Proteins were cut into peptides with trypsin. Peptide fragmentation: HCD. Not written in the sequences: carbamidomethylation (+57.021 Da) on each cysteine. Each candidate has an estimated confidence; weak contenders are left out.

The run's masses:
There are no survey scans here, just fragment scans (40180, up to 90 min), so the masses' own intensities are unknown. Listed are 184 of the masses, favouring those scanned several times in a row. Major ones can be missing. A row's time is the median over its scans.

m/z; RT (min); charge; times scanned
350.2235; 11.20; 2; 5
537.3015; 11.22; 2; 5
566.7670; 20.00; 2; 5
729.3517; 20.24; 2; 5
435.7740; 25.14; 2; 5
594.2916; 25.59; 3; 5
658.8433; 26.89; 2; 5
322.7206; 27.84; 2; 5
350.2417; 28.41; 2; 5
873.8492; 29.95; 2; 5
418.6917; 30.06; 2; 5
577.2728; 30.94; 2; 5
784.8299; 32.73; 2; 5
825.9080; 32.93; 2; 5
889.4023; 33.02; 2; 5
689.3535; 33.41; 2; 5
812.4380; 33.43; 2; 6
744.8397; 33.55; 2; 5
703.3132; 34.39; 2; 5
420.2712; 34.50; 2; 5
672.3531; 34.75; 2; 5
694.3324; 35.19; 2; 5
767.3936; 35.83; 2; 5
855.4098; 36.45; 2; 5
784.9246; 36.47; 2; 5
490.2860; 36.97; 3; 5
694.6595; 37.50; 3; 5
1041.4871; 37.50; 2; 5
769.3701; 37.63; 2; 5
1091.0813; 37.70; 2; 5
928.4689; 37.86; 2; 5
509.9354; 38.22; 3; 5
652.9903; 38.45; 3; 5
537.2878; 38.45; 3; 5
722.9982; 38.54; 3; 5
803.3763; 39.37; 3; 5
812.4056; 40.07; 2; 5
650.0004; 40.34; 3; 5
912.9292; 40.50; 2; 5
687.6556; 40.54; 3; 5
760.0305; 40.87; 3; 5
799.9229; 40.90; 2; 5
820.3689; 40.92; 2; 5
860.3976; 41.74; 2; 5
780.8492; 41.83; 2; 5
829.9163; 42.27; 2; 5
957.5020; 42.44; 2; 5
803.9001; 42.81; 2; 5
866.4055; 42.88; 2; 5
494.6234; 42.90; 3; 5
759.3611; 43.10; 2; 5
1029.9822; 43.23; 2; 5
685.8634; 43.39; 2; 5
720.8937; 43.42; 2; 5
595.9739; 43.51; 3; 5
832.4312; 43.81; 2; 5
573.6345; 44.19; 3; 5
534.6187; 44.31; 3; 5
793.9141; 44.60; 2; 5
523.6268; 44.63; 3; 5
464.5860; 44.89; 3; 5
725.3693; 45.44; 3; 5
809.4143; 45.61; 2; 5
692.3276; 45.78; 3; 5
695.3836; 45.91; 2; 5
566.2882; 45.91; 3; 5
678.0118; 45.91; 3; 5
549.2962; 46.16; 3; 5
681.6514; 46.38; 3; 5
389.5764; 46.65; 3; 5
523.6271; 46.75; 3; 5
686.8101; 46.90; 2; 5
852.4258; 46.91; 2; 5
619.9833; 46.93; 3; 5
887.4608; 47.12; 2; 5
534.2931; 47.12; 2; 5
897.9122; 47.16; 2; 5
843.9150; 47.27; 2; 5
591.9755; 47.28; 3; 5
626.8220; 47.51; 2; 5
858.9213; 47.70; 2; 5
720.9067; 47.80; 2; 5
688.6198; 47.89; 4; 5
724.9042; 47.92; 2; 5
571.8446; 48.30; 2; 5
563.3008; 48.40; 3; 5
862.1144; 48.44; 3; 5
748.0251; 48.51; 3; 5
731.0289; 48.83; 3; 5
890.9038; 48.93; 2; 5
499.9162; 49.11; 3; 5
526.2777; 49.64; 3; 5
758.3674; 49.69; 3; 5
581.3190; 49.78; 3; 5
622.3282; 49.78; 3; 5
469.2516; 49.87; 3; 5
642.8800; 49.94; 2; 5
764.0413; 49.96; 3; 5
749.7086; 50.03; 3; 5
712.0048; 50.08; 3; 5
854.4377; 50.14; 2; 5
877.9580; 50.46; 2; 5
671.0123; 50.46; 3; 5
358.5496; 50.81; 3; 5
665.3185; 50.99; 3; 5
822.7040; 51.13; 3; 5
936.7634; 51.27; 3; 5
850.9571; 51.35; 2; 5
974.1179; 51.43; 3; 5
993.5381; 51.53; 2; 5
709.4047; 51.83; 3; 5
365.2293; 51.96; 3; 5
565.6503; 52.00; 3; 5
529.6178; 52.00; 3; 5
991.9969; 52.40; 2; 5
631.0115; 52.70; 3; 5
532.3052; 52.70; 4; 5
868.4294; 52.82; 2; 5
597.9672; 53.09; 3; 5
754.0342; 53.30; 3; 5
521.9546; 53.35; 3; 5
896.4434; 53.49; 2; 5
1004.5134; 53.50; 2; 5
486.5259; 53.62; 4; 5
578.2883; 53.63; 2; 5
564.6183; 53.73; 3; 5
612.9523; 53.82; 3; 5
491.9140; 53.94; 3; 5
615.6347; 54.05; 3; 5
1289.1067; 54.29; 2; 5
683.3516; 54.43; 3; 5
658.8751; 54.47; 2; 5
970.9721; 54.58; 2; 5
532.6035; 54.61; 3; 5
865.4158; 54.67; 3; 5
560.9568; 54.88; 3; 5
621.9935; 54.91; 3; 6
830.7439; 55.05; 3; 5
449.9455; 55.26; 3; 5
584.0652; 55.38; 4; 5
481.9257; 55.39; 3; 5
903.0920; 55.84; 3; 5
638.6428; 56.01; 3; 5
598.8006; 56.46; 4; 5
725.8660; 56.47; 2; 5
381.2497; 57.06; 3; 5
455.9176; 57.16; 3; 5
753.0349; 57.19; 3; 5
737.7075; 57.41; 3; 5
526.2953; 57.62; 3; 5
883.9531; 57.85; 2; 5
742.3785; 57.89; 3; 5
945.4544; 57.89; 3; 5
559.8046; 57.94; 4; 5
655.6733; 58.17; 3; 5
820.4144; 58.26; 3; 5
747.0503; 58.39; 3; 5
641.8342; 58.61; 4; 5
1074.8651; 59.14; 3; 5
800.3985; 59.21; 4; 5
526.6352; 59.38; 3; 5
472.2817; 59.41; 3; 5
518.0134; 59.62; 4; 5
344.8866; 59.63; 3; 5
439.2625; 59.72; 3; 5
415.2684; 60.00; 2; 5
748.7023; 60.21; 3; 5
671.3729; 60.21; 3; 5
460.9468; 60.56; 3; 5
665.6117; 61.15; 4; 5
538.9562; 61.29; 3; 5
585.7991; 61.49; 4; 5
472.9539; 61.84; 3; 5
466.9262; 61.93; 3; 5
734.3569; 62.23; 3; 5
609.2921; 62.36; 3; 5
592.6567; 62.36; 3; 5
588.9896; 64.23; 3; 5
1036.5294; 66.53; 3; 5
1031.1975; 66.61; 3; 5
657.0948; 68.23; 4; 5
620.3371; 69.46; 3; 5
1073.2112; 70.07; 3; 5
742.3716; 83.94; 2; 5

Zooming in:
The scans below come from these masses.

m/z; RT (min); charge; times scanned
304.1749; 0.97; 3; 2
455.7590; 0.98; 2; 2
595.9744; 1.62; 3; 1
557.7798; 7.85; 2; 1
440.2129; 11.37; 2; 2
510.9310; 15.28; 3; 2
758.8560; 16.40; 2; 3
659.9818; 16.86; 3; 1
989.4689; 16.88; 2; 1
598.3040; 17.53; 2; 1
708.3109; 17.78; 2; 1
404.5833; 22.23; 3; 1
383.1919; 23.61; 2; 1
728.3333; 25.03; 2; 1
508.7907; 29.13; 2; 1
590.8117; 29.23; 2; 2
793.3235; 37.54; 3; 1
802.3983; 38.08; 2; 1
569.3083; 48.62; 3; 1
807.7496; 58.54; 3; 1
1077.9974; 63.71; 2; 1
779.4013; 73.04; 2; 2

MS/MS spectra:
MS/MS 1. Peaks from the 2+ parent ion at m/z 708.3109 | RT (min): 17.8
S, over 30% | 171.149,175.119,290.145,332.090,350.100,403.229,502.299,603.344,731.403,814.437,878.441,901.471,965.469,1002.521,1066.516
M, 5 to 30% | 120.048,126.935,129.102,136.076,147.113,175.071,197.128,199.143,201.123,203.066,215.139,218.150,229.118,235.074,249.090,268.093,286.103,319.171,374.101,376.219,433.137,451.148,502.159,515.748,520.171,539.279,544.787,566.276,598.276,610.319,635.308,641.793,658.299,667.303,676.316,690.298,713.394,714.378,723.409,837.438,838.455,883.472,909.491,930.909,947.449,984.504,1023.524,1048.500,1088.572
Putative IDs:
1) DSM[Oxidation]TSM[Oxidation]QTVLDR (99%)
Labelled peaks: 175.071 a2; 175.119 y1; 201.123 internal TV; 203.066 b2; 229.118 internal LD; 235.074 internal SM[Oxidation]; 249.090 internal M[Oxidation]T; 286.103 b3-CH4SO; 290.145 y2; 332.090 b3-H2O; 350.100 b3; 403.229 y3; 433.137 b4-H2O; 451.148 b4; 502.299 y4; 520.171 b5-H2O; 598.276 y10-H2O²⁺; 603.344 y5; 641.793 y11-H2O²⁺; 713.394 y6-H2O; 714.378 y6-NH3; 731.403 y6; 814.437 y7-CH4SO; 878.441 y7; 901.471 y8-CH4SO; 965.469 y8; 1002.521 y9-CH4SO; 1048.500 y9-H2O; 1066.516 y9

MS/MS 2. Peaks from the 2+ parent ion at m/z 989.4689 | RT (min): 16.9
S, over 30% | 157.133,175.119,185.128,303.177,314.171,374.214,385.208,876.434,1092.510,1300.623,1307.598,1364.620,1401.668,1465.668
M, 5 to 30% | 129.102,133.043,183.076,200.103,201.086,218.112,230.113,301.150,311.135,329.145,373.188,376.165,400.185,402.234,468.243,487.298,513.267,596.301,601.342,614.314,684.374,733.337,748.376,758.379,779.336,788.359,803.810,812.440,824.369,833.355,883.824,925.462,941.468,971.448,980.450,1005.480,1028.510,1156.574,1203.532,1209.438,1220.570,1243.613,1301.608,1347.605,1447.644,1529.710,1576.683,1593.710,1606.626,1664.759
Putative IDs:
1) ALEAQTGSQSEQM[Oxidation]NLAQR (99%)
Labelled peaks: 157.133 a2; 175.119 y1; 183.076 internal EA-H2O; 185.128 b2; 200.103 internal AQ; 201.086 internal EA; 230.113 internal QT; 301.150 internal AQT; 303.177 y2; 311.135 internal EAQ-H2O; 314.171 b3; 329.145 internal EAQ; 374.214 y3; 385.208 b4; 487.298 y4; 513.267 b5; 596.301 b6-H2O; 601.342 y5; 614.314 b6; 684.374 y6-CH4SO; 733.337 y13²⁺; 748.376 y6; 788.359 y14-H2O²⁺; 812.440 y7-CH4SO; 824.369 y15-NH3²⁺; 876.434 y7; 1005.480 y8; 1028.510 y9-CH4SO; 1092.510 y9; 1156.574 y10-CH4SO; 1203.532 y10-NH3; 1220.570 y10; 1300.623 y12-CH4SO; 1307.598 y11; 1347.605 y12-NH3; 1364.620 y12; 1401.668 y13-CH4SO; 1465.668 y13; 1664.759 y15

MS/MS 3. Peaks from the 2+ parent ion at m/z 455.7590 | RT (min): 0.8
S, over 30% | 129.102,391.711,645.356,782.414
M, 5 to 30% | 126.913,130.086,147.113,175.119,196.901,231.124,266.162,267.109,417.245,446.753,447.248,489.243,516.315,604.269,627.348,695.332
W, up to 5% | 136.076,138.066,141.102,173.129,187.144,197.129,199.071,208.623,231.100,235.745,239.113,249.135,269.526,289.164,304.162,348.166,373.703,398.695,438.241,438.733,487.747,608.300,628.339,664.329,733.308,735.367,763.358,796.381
Putative IDs:
1) KHEVLER (99%)
Labelled peaks: 175.119 y1; 239.113 internal HE-CO; 249.135 b2-NH3; 266.162 b2; 267.109 internal HE; 304.162 y2; 391.711 y6²⁺; 417.245 y3; 446.753 precursor-H2O²⁺; 447.248 precursor-NH3²⁺; 516.315 y4; 627.348 y5-H2O; 645.356 y5; 782.414 y6

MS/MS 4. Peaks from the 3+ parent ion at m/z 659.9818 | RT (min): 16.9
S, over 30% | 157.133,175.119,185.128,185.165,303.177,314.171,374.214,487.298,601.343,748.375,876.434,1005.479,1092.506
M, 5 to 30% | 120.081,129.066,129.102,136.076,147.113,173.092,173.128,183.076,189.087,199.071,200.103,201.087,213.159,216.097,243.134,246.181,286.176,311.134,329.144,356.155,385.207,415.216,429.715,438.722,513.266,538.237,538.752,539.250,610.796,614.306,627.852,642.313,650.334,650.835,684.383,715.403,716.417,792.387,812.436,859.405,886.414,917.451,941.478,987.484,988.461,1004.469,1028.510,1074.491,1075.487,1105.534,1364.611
The same neutral mass as scan 2, in a different charge state and at about the same time. The peaks in common include scan 2's y3, y4, y5, y6, y7, y8, y9 and y12.
Putative IDs:
1) ALEAQTGSQSEQM[Oxidation]NLAQR (99%)
Labelled peaks: 157.133 a2; 173.092 internal EA-CO; 175.119 y1; 183.076 internal EA-H2O; 185.128 b2; 200.103 internal AQ; 201.087 internal EA; 216.097 internal SQ; 243.134 internal LE; 286.176 a3; 303.177 y2; 311.134 internal EAQ-H2O; 314.171 b3; 329.144 internal EAQ; 374.214 y3; 385.207 b4; 438.722 y7²⁺; 487.298 y4; 513.266 b5; 601.343 y5; 748.375 y6; 812.436 y7-CH4SO; 859.405 y7-NH3; 876.434 y7; 941.478 y8-CH4SO; 1005.479 y8; 1028.510 y9-CH4SO; 1074.491 y9-H2O; 1075.487 y9-NH3; 1092.506 y9; 1364.611 y12

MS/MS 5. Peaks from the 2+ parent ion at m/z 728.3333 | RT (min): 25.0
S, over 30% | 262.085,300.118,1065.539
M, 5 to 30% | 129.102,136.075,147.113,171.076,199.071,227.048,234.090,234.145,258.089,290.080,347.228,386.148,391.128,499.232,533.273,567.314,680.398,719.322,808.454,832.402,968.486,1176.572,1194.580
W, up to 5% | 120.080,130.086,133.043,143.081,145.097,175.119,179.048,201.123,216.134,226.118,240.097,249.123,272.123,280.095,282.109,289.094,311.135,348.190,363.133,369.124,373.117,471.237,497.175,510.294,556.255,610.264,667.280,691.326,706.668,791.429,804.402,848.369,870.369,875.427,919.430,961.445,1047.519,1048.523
Putative IDs:
1) TCEPCQIGYISK (99%)
Labelled peaks: 129.102 y1-H2O; 130.086 y1-NH3; 133.043 Imm-C(cam); 136.075 Imm-Y; 147.113 y1; 201.123 internal IS; 216.134 y2-H2O; 234.090 a2; 234.145 y2; 258.089 internal PC; 262.085 b2; 289.094 internal CQ; 290.080 internal CE; 347.228 y3; 363.133 a3; 373.117 b3-H2O; 386.148 internal PCQ; 391.128 b3; 499.232 internal PCQI; 510.294 y4; 533.273 y9²⁺; 556.255 internal PCQIG; 567.314 y5; 680.398 y6; 719.322 precursor-H2O²⁺; 791.429 y7-NH3; 808.454 y7; 968.486 y8; 1047.519 y9-H2O; 1048.523 y9-H2O 13C; 1065.539 y9; 1176.572 y10-H2O; 1194.580 y10

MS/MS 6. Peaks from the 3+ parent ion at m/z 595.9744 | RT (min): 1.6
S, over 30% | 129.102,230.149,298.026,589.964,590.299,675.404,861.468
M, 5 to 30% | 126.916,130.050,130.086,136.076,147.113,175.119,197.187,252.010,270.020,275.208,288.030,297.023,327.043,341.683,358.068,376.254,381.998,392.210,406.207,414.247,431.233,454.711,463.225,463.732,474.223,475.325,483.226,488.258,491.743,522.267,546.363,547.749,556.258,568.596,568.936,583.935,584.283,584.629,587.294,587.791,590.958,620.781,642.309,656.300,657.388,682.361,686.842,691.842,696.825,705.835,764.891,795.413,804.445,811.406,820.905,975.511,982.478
Putative IDs:
1) [Acetyl]-SKRPGNENGEEAVTKK (99%)
Labelled peaks: 129.102 y1-H2O; 130.050 b1; 130.086 y1-NH3; 147.113 y1; 230.149 a2; 275.208 y2; 341.683 b6²⁺; 376.254 y3; 406.207 b7²⁺; 414.247 b3; 431.233 y8²⁺; 454.711 b8-NH3²⁺; 463.225 b8²⁺; 475.325 y4; 483.226 b9-NH3²⁺; 488.258 y9²⁺; 491.743 b9²⁺; 546.363 y5; 547.749 b10-NH3²⁺; 556.258 b10²⁺; 589.964 precursor-H2O³⁺; 590.299 precursor-NH3³⁺; 620.781 b11²⁺; 656.300 b12²⁺; 657.388 y6-H2O; 675.404 y6; 682.361 b6; 686.842 y13²⁺; 696.825 b13-H2O²⁺; 705.835 b13²⁺; 764.891 y14²⁺; 804.445 y7; 811.406 b7; 861.468 y8; 975.511 y9; 982.478 b9

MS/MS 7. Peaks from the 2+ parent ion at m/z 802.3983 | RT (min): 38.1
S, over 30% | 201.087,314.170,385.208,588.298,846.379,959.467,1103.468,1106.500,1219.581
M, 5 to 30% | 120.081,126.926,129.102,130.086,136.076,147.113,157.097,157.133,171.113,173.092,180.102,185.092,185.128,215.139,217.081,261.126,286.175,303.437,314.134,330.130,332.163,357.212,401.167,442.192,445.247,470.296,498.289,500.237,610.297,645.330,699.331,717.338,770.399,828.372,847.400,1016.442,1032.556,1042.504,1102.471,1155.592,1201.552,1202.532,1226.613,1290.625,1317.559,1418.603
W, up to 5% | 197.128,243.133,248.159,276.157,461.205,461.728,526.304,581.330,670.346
Putative IDs:
1) AELALM[Oxidation]LEEPSQEK (99%)
Labelled peaks: 129.102 y1-H2O; 130.086 y1-NH3; 147.113 y1; 157.097 internal PS-CO; 157.133 internal LA-CO; 173.092 a2; 185.092 internal PS; 185.128 internal LA; 201.087 b2; 215.139 internal EL-CO; 243.133 internal EL; 261.126 internal LM[Oxidation]; 276.157 y2; 286.175 a3; 314.134 internal EPS; 314.170 b3; 332.163 internal ALM[Oxidation]; 357.212 a4; 385.208 b4; 442.192 internal EPSQ; 445.247 internal LALM[Oxidation]; 470.296 a5; 498.289 b5; 581.330 b6-CH4SO; 588.298 y5; 610.297 y10²⁺; 645.330 b6; 699.331 y6-H2O; 717.338 y6; 770.399 precursor-CH4SO²⁺; 828.372 y7-H2O; 846.379 y7; 959.467 y8; 1042.504 y9-CH4SO; 1106.500 y9; 1155.592 y10-CH4SO; 1219.581 y10; 1290.625 y11

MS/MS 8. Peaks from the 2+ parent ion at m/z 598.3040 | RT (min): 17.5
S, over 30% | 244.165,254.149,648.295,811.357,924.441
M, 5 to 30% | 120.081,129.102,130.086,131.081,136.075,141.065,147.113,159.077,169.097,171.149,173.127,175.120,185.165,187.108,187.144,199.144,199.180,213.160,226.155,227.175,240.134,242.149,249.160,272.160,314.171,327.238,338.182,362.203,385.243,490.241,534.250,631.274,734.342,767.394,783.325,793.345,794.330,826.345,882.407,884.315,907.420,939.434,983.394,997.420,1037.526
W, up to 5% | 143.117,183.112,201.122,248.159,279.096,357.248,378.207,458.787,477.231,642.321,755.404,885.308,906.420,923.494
Putative IDs:
1) GTILYNGDNTK (99%)
Labelled peaks: 129.102 y1-H2O; 130.086 y1-NH3; 131.081 a2; 136.075 Imm-Y; 141.065 b2-H2O; 147.113 y1; 159.077 b2; 199.180 internal IL-CO; 227.175 internal IL; 244.165 a3; 248.159 y2; 254.149 b3-H2O; 272.160 b3; 357.248 a4; 362.203 y3; 385.243 b4; 477.231 y4; 534.250 y5; 631.274 y6-NH3; 648.295 y6; 793.345 y7-H2O; 794.330 y7-NH3; 811.357 y7; 907.420 y8-NH3; 924.441 y8; 1037.526 y9

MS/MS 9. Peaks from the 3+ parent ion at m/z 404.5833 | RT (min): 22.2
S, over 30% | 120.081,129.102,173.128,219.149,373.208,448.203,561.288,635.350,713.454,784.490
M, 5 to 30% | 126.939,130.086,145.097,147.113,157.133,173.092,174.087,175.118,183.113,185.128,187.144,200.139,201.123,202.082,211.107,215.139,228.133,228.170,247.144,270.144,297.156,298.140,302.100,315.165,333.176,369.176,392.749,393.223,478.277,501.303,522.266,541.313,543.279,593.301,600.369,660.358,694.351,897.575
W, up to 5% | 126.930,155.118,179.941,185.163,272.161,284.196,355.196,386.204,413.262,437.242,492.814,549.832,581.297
Putative IDs:
1) LNSIALVKPEK (99%)
Labelled peaks: 129.102 y1-H2O; 130.086 y1-NH3; 147.113 y1; 200.139 a2; 211.107 b2-NH3; 228.133 b2; 272.161 internal SIA; 284.196 internal ALV; 297.156 b3-H2O; 298.140 b3-NH3; 315.165 b3; 355.196 y3-H2O; 373.208 y3; 386.204 internal NSIA; 392.749 y7²⁺; 501.303 y4; 541.313 y10-NH3²⁺; 549.832 y10²⁺; 600.369 y5; 713.454 y6; 784.490 y7; 897.575 y8

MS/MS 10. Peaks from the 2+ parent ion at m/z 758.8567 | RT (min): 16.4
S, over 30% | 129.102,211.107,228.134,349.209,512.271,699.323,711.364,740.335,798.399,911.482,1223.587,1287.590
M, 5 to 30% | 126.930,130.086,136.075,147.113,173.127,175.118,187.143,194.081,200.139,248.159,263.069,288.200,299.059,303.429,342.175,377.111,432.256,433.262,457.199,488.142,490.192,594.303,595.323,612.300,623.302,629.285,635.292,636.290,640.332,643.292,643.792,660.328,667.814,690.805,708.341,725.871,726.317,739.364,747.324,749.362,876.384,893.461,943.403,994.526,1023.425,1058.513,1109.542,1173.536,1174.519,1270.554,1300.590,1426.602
Putative IDs:
1) VQNDM[Oxidation]LSAQYTTK as its M+2 isotope (90%)
Labelled peaks: 129.102 y1-H2O; 130.086 y1-NH3; 136.075 Imm-Y; 147.113 y1; 200.139 a2; 211.107 b2-NH3; 228.134 b2; 248.159 y2; 263.069 internal DM[Oxidation]; 342.175 b3; 349.209 y3; 377.111 internal NDM[Oxidation]; 457.199 b4; 490.192 internal NDM[Oxidation]L; 512.271 y4; 623.302 y5-NH3; 635.292 y11-H2O²⁺; 640.332 y5; 699.323 b6-H2O; 711.364 y6; 749.362 precursor-NH3²⁺; 798.399 y7; 893.461 y8-H2O; 911.482 y8; 1058.513 y9; 1109.542 y10-CH4SO; 1173.536 y10; 1223.587 y11-CH4SO; 1270.554 y11-NH3; 1287.590 y11

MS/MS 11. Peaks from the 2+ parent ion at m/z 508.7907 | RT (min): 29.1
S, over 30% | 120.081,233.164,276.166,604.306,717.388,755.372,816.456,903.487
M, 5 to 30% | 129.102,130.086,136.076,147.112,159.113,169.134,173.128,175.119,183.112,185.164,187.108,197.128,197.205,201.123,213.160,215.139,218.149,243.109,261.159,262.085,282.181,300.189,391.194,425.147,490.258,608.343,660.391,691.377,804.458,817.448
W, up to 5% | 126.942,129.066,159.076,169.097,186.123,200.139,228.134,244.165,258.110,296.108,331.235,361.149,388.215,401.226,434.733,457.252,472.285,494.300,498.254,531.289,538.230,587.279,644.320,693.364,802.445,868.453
Putative IDs:
1) ISVINVDTR (99%)
Labelled peaks: 159.113 internal SV-CO; 169.097 internal SV-H2O; 173.128 a2; 175.119 y1; 183.112 b2-H2O; 185.164 internal VI-CO; 187.108 internal SV; 200.139 internal IN-CO; 201.123 b2; 213.160 internal VI; 228.134 internal IN; 276.166 y2; 282.181 b3-H2O; 300.189 b3; 391.194 y3; 490.258 y4; 587.279 y5-NH3; 604.306 y5; 717.388 y6; 816.456 y7; 903.487 y8

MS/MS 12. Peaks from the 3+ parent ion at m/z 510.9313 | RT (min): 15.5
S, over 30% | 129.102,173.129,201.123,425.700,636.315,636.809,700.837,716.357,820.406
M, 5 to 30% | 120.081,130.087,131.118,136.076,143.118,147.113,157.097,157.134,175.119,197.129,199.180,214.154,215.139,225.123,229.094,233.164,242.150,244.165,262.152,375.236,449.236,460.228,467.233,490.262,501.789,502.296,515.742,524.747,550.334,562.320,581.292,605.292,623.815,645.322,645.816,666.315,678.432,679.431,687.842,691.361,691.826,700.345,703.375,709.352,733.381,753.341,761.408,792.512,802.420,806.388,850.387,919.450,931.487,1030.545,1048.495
Putative IDs:
1) VGGASEVEVGEVKDR (90%)
Labelled peaks: 129.102 a2; 157.097 b2; 175.119 y1; 623.815 y11²⁺; 687.842 y13²⁺; 703.375 y6; 716.357 y14²⁺; 931.487 y8; 1030.545 y9

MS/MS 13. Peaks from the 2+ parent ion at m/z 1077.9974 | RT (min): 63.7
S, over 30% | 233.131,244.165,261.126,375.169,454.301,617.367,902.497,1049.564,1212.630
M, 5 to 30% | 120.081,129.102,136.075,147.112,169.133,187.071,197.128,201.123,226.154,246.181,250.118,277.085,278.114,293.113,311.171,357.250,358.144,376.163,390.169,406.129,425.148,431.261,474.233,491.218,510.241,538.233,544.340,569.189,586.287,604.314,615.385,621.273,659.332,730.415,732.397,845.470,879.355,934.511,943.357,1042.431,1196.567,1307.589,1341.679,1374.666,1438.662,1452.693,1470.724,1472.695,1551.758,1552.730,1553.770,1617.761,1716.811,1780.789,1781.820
Putative IDs:
1) M[Oxidation]LNYM[Oxidation]EEYFGIDYPLPK (99%)
Labelled peaks: 120.081 Imm-F; 129.102 y1-H2O; 136.075 Imm-Y; 147.112 y1; 197.128 b2-CH4SO; 226.154 y2-H2O; 233.131 a2; 244.165 y2; 250.118 internal NY-CO; 261.126 b2; 277.085 internal M[Oxidation]E; 278.114 internal NY; 293.113 internal EY; 311.171 b3-CH4SO; 357.250 y3; 358.144 b3-NH3; 375.169 b3; 406.129 internal M[Oxidation]EE; 425.148 internal NYM[Oxidation]; 454.301 y4; 474.233 b4-CH4SO; 510.241 a4; 538.233 b4; 569.189 internal YM[Oxidation]EE; 617.367 y5; 621.273 b5-CH4SO; 732.397 y6; 845.470 y7; 879.355 b7-CH4SO; 902.497 y8; 943.357 b7; 1049.564 y9; 1212.630 y10; 1341.679 y11; 1452.693 y12-H2O; 1470.724 y12; 1617.761 y13; 1716.811 y14-CH4SO; 1780.789 y14

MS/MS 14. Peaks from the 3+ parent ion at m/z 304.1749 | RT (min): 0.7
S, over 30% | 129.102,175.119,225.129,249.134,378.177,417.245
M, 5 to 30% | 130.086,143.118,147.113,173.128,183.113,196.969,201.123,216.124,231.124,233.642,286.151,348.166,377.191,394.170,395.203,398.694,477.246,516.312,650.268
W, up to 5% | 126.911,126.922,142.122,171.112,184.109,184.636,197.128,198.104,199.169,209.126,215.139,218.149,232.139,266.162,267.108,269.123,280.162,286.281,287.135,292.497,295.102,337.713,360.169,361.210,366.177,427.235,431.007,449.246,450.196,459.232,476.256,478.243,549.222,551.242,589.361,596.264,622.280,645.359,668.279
The same neutral mass as scan 3, at another charge and at about the same time. The peaks in common include that scan's b2, y1, y3, y4 and y5.
Putative IDs:
1) KHEVLER (85%)
Labelled peaks: 175.119 y1; 198.104 b3²⁺; 209.126 y3²⁺; 249.134 b2-NH3; 266.162 b2; 267.108 internal HE; 286.151 y2-H2O; 287.135 y2-NH3; 348.166 internal HEV-H2O; 366.177 internal HEV; 377.191 b3-H2O; 378.177 b3-NH3; 395.203 b3; 417.245 y3; 476.256 b4-H2O; 477.246 b4-NH3; 516.312 y4; 645.359 y5

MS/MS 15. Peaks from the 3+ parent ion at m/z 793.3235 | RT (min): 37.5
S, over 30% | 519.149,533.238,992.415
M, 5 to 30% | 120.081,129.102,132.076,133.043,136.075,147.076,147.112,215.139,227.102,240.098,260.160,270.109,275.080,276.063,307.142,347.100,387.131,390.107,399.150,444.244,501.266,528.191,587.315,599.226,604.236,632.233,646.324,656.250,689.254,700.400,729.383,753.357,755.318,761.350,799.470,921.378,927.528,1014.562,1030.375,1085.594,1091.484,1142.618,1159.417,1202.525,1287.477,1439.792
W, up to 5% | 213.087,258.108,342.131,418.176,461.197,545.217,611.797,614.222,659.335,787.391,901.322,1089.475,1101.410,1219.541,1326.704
Putative IDs:
1) NCDEIGPDEEQVACDLPECK (99%)
Labelled peaks: 129.102 y1-H2O; 133.043 Imm-C(cam); 147.112 y1; 213.087 internal PD; 227.102 internal PE; 240.098 internal EQ-H2O; 258.108 internal EQ; 270.109 internal GPD; 275.080 b2; 276.063 internal CD; 307.142 y2; 342.131 internal PDE; 347.100 internal ACD; 387.131 internal PEC; 390.107 b3; 399.150 internal GPDE; 418.176 y3-H2O; 461.197 y7²⁺; 519.149 b4; 533.238 y4; 599.226 internal PDEEQ; 604.236 a5; 614.222 b5-H2O; 632.233 b5; 646.324 y5; 689.254 b6; 761.350 y6; 921.378 y7; 992.415 y8; 1030.375 b9; 1091.484 y9; 1159.417 b10; 1202.525 y10-NH3; 1219.541 y10; 1287.477 b11

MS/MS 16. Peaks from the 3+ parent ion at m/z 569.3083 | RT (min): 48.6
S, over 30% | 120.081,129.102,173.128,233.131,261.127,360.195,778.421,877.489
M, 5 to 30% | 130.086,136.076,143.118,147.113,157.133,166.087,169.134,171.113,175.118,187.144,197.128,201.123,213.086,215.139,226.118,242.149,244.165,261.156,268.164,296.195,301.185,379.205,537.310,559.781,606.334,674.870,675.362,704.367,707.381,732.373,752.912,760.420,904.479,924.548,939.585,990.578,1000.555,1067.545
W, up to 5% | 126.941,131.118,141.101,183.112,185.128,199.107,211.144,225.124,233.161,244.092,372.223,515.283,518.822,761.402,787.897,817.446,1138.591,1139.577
Putative IDs:
1) IQDPLAYSIDKTGQR as its M+1 isotope (90%)
Labelled peaks: 136.076 Imm-Y; 175.118 y1; 225.124 b2-NH3; 242.149 b2; 360.195 y3; 674.870 y12²⁺; 704.367 y6; 732.373 y13²⁺; 787.897 y14-NH3²⁺; 817.446 y7; 904.479 y8; 1067.545 y9; 1138.591 y10

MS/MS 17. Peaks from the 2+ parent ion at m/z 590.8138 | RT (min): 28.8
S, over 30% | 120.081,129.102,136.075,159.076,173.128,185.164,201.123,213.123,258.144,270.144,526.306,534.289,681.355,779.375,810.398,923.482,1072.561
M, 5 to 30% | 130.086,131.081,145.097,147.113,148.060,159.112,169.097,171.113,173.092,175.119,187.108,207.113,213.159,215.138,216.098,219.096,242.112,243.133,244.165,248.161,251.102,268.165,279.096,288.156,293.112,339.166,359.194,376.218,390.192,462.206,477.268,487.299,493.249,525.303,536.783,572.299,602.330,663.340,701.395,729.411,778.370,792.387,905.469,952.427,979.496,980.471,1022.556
Putative IDs:
1) SAVLEFGTQTK (99%)
Labelled peaks: 120.081 Imm-F; 129.102 y1-H2O; 130.086 y1-NH3; 131.081 a2; 147.113 y1; 159.076 b2; 171.113 internal AV; 185.164 internal VL-CO; 213.159 internal VL; 215.138 internal LE-CO; 243.133 internal LE; 248.161 y2; 258.144 b3; 359.194 y3-NH3; 376.218 y3; 477.268 y4; 534.289 y5; 663.340 y6-H2O; 681.355 y6; 792.387 y7-H2O; 810.398 y7; 905.469 y8-H2O; 923.482 y8; 1022.556 y9

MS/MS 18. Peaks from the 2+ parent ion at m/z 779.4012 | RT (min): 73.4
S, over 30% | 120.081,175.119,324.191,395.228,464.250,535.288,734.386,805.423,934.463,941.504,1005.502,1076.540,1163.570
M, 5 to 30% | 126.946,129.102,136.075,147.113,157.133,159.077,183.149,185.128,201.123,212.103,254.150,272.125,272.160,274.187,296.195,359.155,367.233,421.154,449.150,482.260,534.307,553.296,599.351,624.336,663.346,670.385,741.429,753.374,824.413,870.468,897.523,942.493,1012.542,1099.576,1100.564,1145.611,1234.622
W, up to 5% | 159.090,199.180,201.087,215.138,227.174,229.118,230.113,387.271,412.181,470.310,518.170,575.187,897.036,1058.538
Putative IDs:
1) [Gln->pyro-Glu]-QVLASAAEAAEM[Oxidation]IVR (99%)
Labelled peaks: 157.133 internal LA-CO; 159.077 internal AS; 175.119 y1; 185.128 internal LA; 201.087 internal AE; 212.103 internal ASA-H2O; 230.113 internal ASA; 254.150 internal LAS-H2O; 272.125 internal AAE; 272.160 internal LAS; 274.187 y2; 296.195 a3; 324.191 b3; 359.155 internal SAAE; 367.233 a4; 387.271 y3; 395.228 b4; 464.250 b5-H2O; 470.310 y4-CH4SO; 482.260 b5; 534.307 y4; 535.288 b6-H2O; 553.296 b6; 599.351 y5-CH4SO; 624.336 b7; 663.346 y5; 670.385 y6-CH4SO; 734.386 y6; 741.429 y7-CH4SO; 753.374 b8; 805.423 y7; 824.413 b9; 870.468 y8-CH4SO; 934.463 y8; 941.504 y9-CH4SO; 1005.502 y9; 1012.542 y10-CH4SO; 1076.540 y10; 1099.576 y11-CH4SO; 1163.570 y11

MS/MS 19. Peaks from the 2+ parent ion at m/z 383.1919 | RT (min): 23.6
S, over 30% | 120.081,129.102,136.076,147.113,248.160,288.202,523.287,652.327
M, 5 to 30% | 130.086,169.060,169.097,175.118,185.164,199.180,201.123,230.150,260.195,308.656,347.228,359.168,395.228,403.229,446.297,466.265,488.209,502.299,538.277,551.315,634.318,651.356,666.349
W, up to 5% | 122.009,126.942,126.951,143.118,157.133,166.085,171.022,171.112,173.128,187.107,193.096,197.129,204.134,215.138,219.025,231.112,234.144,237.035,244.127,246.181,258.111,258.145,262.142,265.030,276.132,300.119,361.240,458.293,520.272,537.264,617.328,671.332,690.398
Putative IDs:
1) [Acetyl]-AEGAFTK (98%)
Labelled peaks: 120.081 Imm-F; 129.102 y1-H2O; 130.086 y1-NH3; 147.113 y1; 230.150 y2-H2O; 248.160 y2; 276.132 internal GAF; 300.119 b3; 395.228 y3; 466.265 y4; 523.287 y5; 634.318 y6-H2O; 652.327 y6

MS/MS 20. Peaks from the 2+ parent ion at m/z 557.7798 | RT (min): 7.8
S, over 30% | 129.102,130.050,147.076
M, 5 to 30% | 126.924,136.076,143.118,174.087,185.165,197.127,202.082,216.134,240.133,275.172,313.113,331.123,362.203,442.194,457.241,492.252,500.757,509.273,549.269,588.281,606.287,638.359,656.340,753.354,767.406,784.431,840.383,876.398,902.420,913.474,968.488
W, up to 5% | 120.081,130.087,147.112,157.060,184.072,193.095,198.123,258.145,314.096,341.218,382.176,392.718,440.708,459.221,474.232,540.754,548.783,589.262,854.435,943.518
Putative IDs:
1) NSEKFFSKQ (99%)
Labelled peaks: 120.081 Imm-F; 130.050 y1-NH3; 147.076 y1; 174.087 a2; 184.072 b2-H2O; 198.123 internal SK-H2O; 202.082 b2; 216.134 internal SK; 258.145 y2-NH3; 275.172 y2; 313.113 b3-H2O; 314.096 b3-NH3; 331.123 b3; 362.203 y3; 382.176 internal FFS; 392.718 y6²⁺; 442.194 b4-NH3; 457.241 y7²⁺; 459.221 b4; 492.252 y4-NH3; 500.757 y8²⁺; 509.273 y4; 549.269 precursor-NH3²⁺; 588.281 b5-H2O; 589.262 b5-NH3; 606.287 b5; 656.340 y5; 753.354 b6; 767.406 y6-NH3; 784.431 y6; 840.383 b7; 913.474 y7; 968.488 b8

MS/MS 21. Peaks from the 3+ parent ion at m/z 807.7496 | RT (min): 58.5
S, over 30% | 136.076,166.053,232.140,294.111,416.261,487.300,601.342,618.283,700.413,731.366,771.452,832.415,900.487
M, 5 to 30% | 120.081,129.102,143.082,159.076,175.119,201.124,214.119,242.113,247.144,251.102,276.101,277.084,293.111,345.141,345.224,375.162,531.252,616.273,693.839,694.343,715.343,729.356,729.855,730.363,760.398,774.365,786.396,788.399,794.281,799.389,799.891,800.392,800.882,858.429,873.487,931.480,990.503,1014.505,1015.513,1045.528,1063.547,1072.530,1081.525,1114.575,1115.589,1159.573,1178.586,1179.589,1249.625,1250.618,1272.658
Putative IDs:
1) IKFAGQDIPGSPYNVTISPSDGR as its M+2 isotope (99%)
Labelled peaks: 120.081 Imm-F; 136.076 Imm-Y; 175.119 y1; 232.140 y2; 242.113 internal PGS; 531.252 y5; 616.273 internal PGSPYN; 618.283 y6; 731.366 y7; 760.398 b7; 832.415 y8; 873.487 b8; 931.480 y9; 1045.528 y10

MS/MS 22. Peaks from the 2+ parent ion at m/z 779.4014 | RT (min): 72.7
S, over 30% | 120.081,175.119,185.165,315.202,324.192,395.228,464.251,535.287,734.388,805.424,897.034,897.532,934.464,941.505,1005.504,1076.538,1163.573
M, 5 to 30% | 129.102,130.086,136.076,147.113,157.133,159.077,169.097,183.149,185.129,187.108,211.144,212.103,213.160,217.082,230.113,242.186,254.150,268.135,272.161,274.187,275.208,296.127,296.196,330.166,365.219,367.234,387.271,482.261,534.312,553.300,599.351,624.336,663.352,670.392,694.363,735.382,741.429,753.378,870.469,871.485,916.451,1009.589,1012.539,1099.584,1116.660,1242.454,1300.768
Same precursor as scan 18. Shared peaks include that scan's y4, y5, y6, y7, y8, y9, y10 and y11.
Putative IDs:
1) [Gln->pyro-Glu]-QVLASAAEAAEM[Oxidation]IVR (99%)
Labelled peaks: 157.133 internal LA-CO; 159.077 internal AS; 175.119 y1; 185.129 internal LA; 185.165 internal VL-CO; 212.103 internal ASA-H2O; 213.160 internal VL; 230.113 internal ASA; 254.150 internal LAS-H2O; 272.161 internal LAS; 274.187 y2; 296.196 a3; 324.192 b3; 367.234 a4; 387.271 y3; 395.228 b4; 464.251 b5-H2O; 482.261 b5; 534.312 y4; 535.287 b6-H2O; 553.300 b6; 599.351 y5-CH4SO; 624.336 b7; 663.352 y5; 670.392 y6-CH4SO; 734.388 y6; 741.429 y7-CH4SO; 753.378 b8; 805.424 y7; 870.469 y8-CH4SO; 916.451 y8-H2O; 934.464 y8; 941.505 y9-CH4SO; 1005.504 y9; 1012.539 y10-CH4SO; 1076.538 y10; 1163.573 y11

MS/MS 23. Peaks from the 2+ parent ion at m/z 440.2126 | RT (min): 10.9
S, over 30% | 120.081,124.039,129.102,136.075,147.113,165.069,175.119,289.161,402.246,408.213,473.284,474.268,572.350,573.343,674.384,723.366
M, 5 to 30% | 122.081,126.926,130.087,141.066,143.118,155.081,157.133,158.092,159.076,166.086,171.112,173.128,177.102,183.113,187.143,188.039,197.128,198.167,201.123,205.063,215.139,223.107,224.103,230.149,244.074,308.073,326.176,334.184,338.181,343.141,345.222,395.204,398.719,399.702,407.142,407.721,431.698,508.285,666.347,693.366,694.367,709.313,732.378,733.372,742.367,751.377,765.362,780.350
Putative IDs:
1) M[Oxidation]CVALGGR (99%)
Labelled peaks: 158.092 y1-NH3; 175.119 y1; 244.074 b2-CH4SO; 289.161 y3; 308.073 b2; 343.141 b3-CH4SO; 402.246 y4; 407.142 b3; 408.213 precursor-CH4SO²⁺; 431.698 precursor-NH3²⁺; 473.284 y5; 572.350 y6; 732.378 y7

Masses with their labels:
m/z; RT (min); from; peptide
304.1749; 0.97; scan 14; KHEVLER
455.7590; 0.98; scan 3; KHEVLER
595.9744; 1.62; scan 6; [Acetyl]-SKRPGNENGEEAVTKK
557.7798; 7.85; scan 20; NSEKFFSKQ
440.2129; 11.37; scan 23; M[Oxidation]CVALGGR
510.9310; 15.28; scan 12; VGGASEVEVGEVKDR
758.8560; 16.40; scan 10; VQNDM[Oxidation]LSAQYTTK as its M+2 isotope
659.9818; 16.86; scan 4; ALEAQTGSQSEQM[Oxidation]NLAQR
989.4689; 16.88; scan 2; ALEAQTGSQSEQM[Oxidation]NLAQR
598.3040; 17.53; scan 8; GTILYNGDNTK
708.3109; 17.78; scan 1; DSM[Oxidation]TSM[Oxidation]QTVLDR
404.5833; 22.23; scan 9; LNSIALVKPEK
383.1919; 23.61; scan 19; [Acetyl]-AEGAFTK
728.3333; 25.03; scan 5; TCEPCQIGYISK
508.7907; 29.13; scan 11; ISVINVDTR
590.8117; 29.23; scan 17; SAVLEFGTQTK
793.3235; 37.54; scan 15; NCDEIGPDEEQVACDLPECK
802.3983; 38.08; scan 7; AELALM[Oxidation]LEEPSQEK
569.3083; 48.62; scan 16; IQDPLAYSIDKTGQR as its M+1 isotope
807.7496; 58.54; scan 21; IKFAGQDIPGSPYNVTISPSDGR as its M+2 isotope
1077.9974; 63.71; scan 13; M[Oxidation]LNYM[Oxidation]EEYFGIDYPLPK
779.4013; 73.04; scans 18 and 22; [Gln->pyro-Glu]-QVLASAAEAAEM[Oxidation]IVR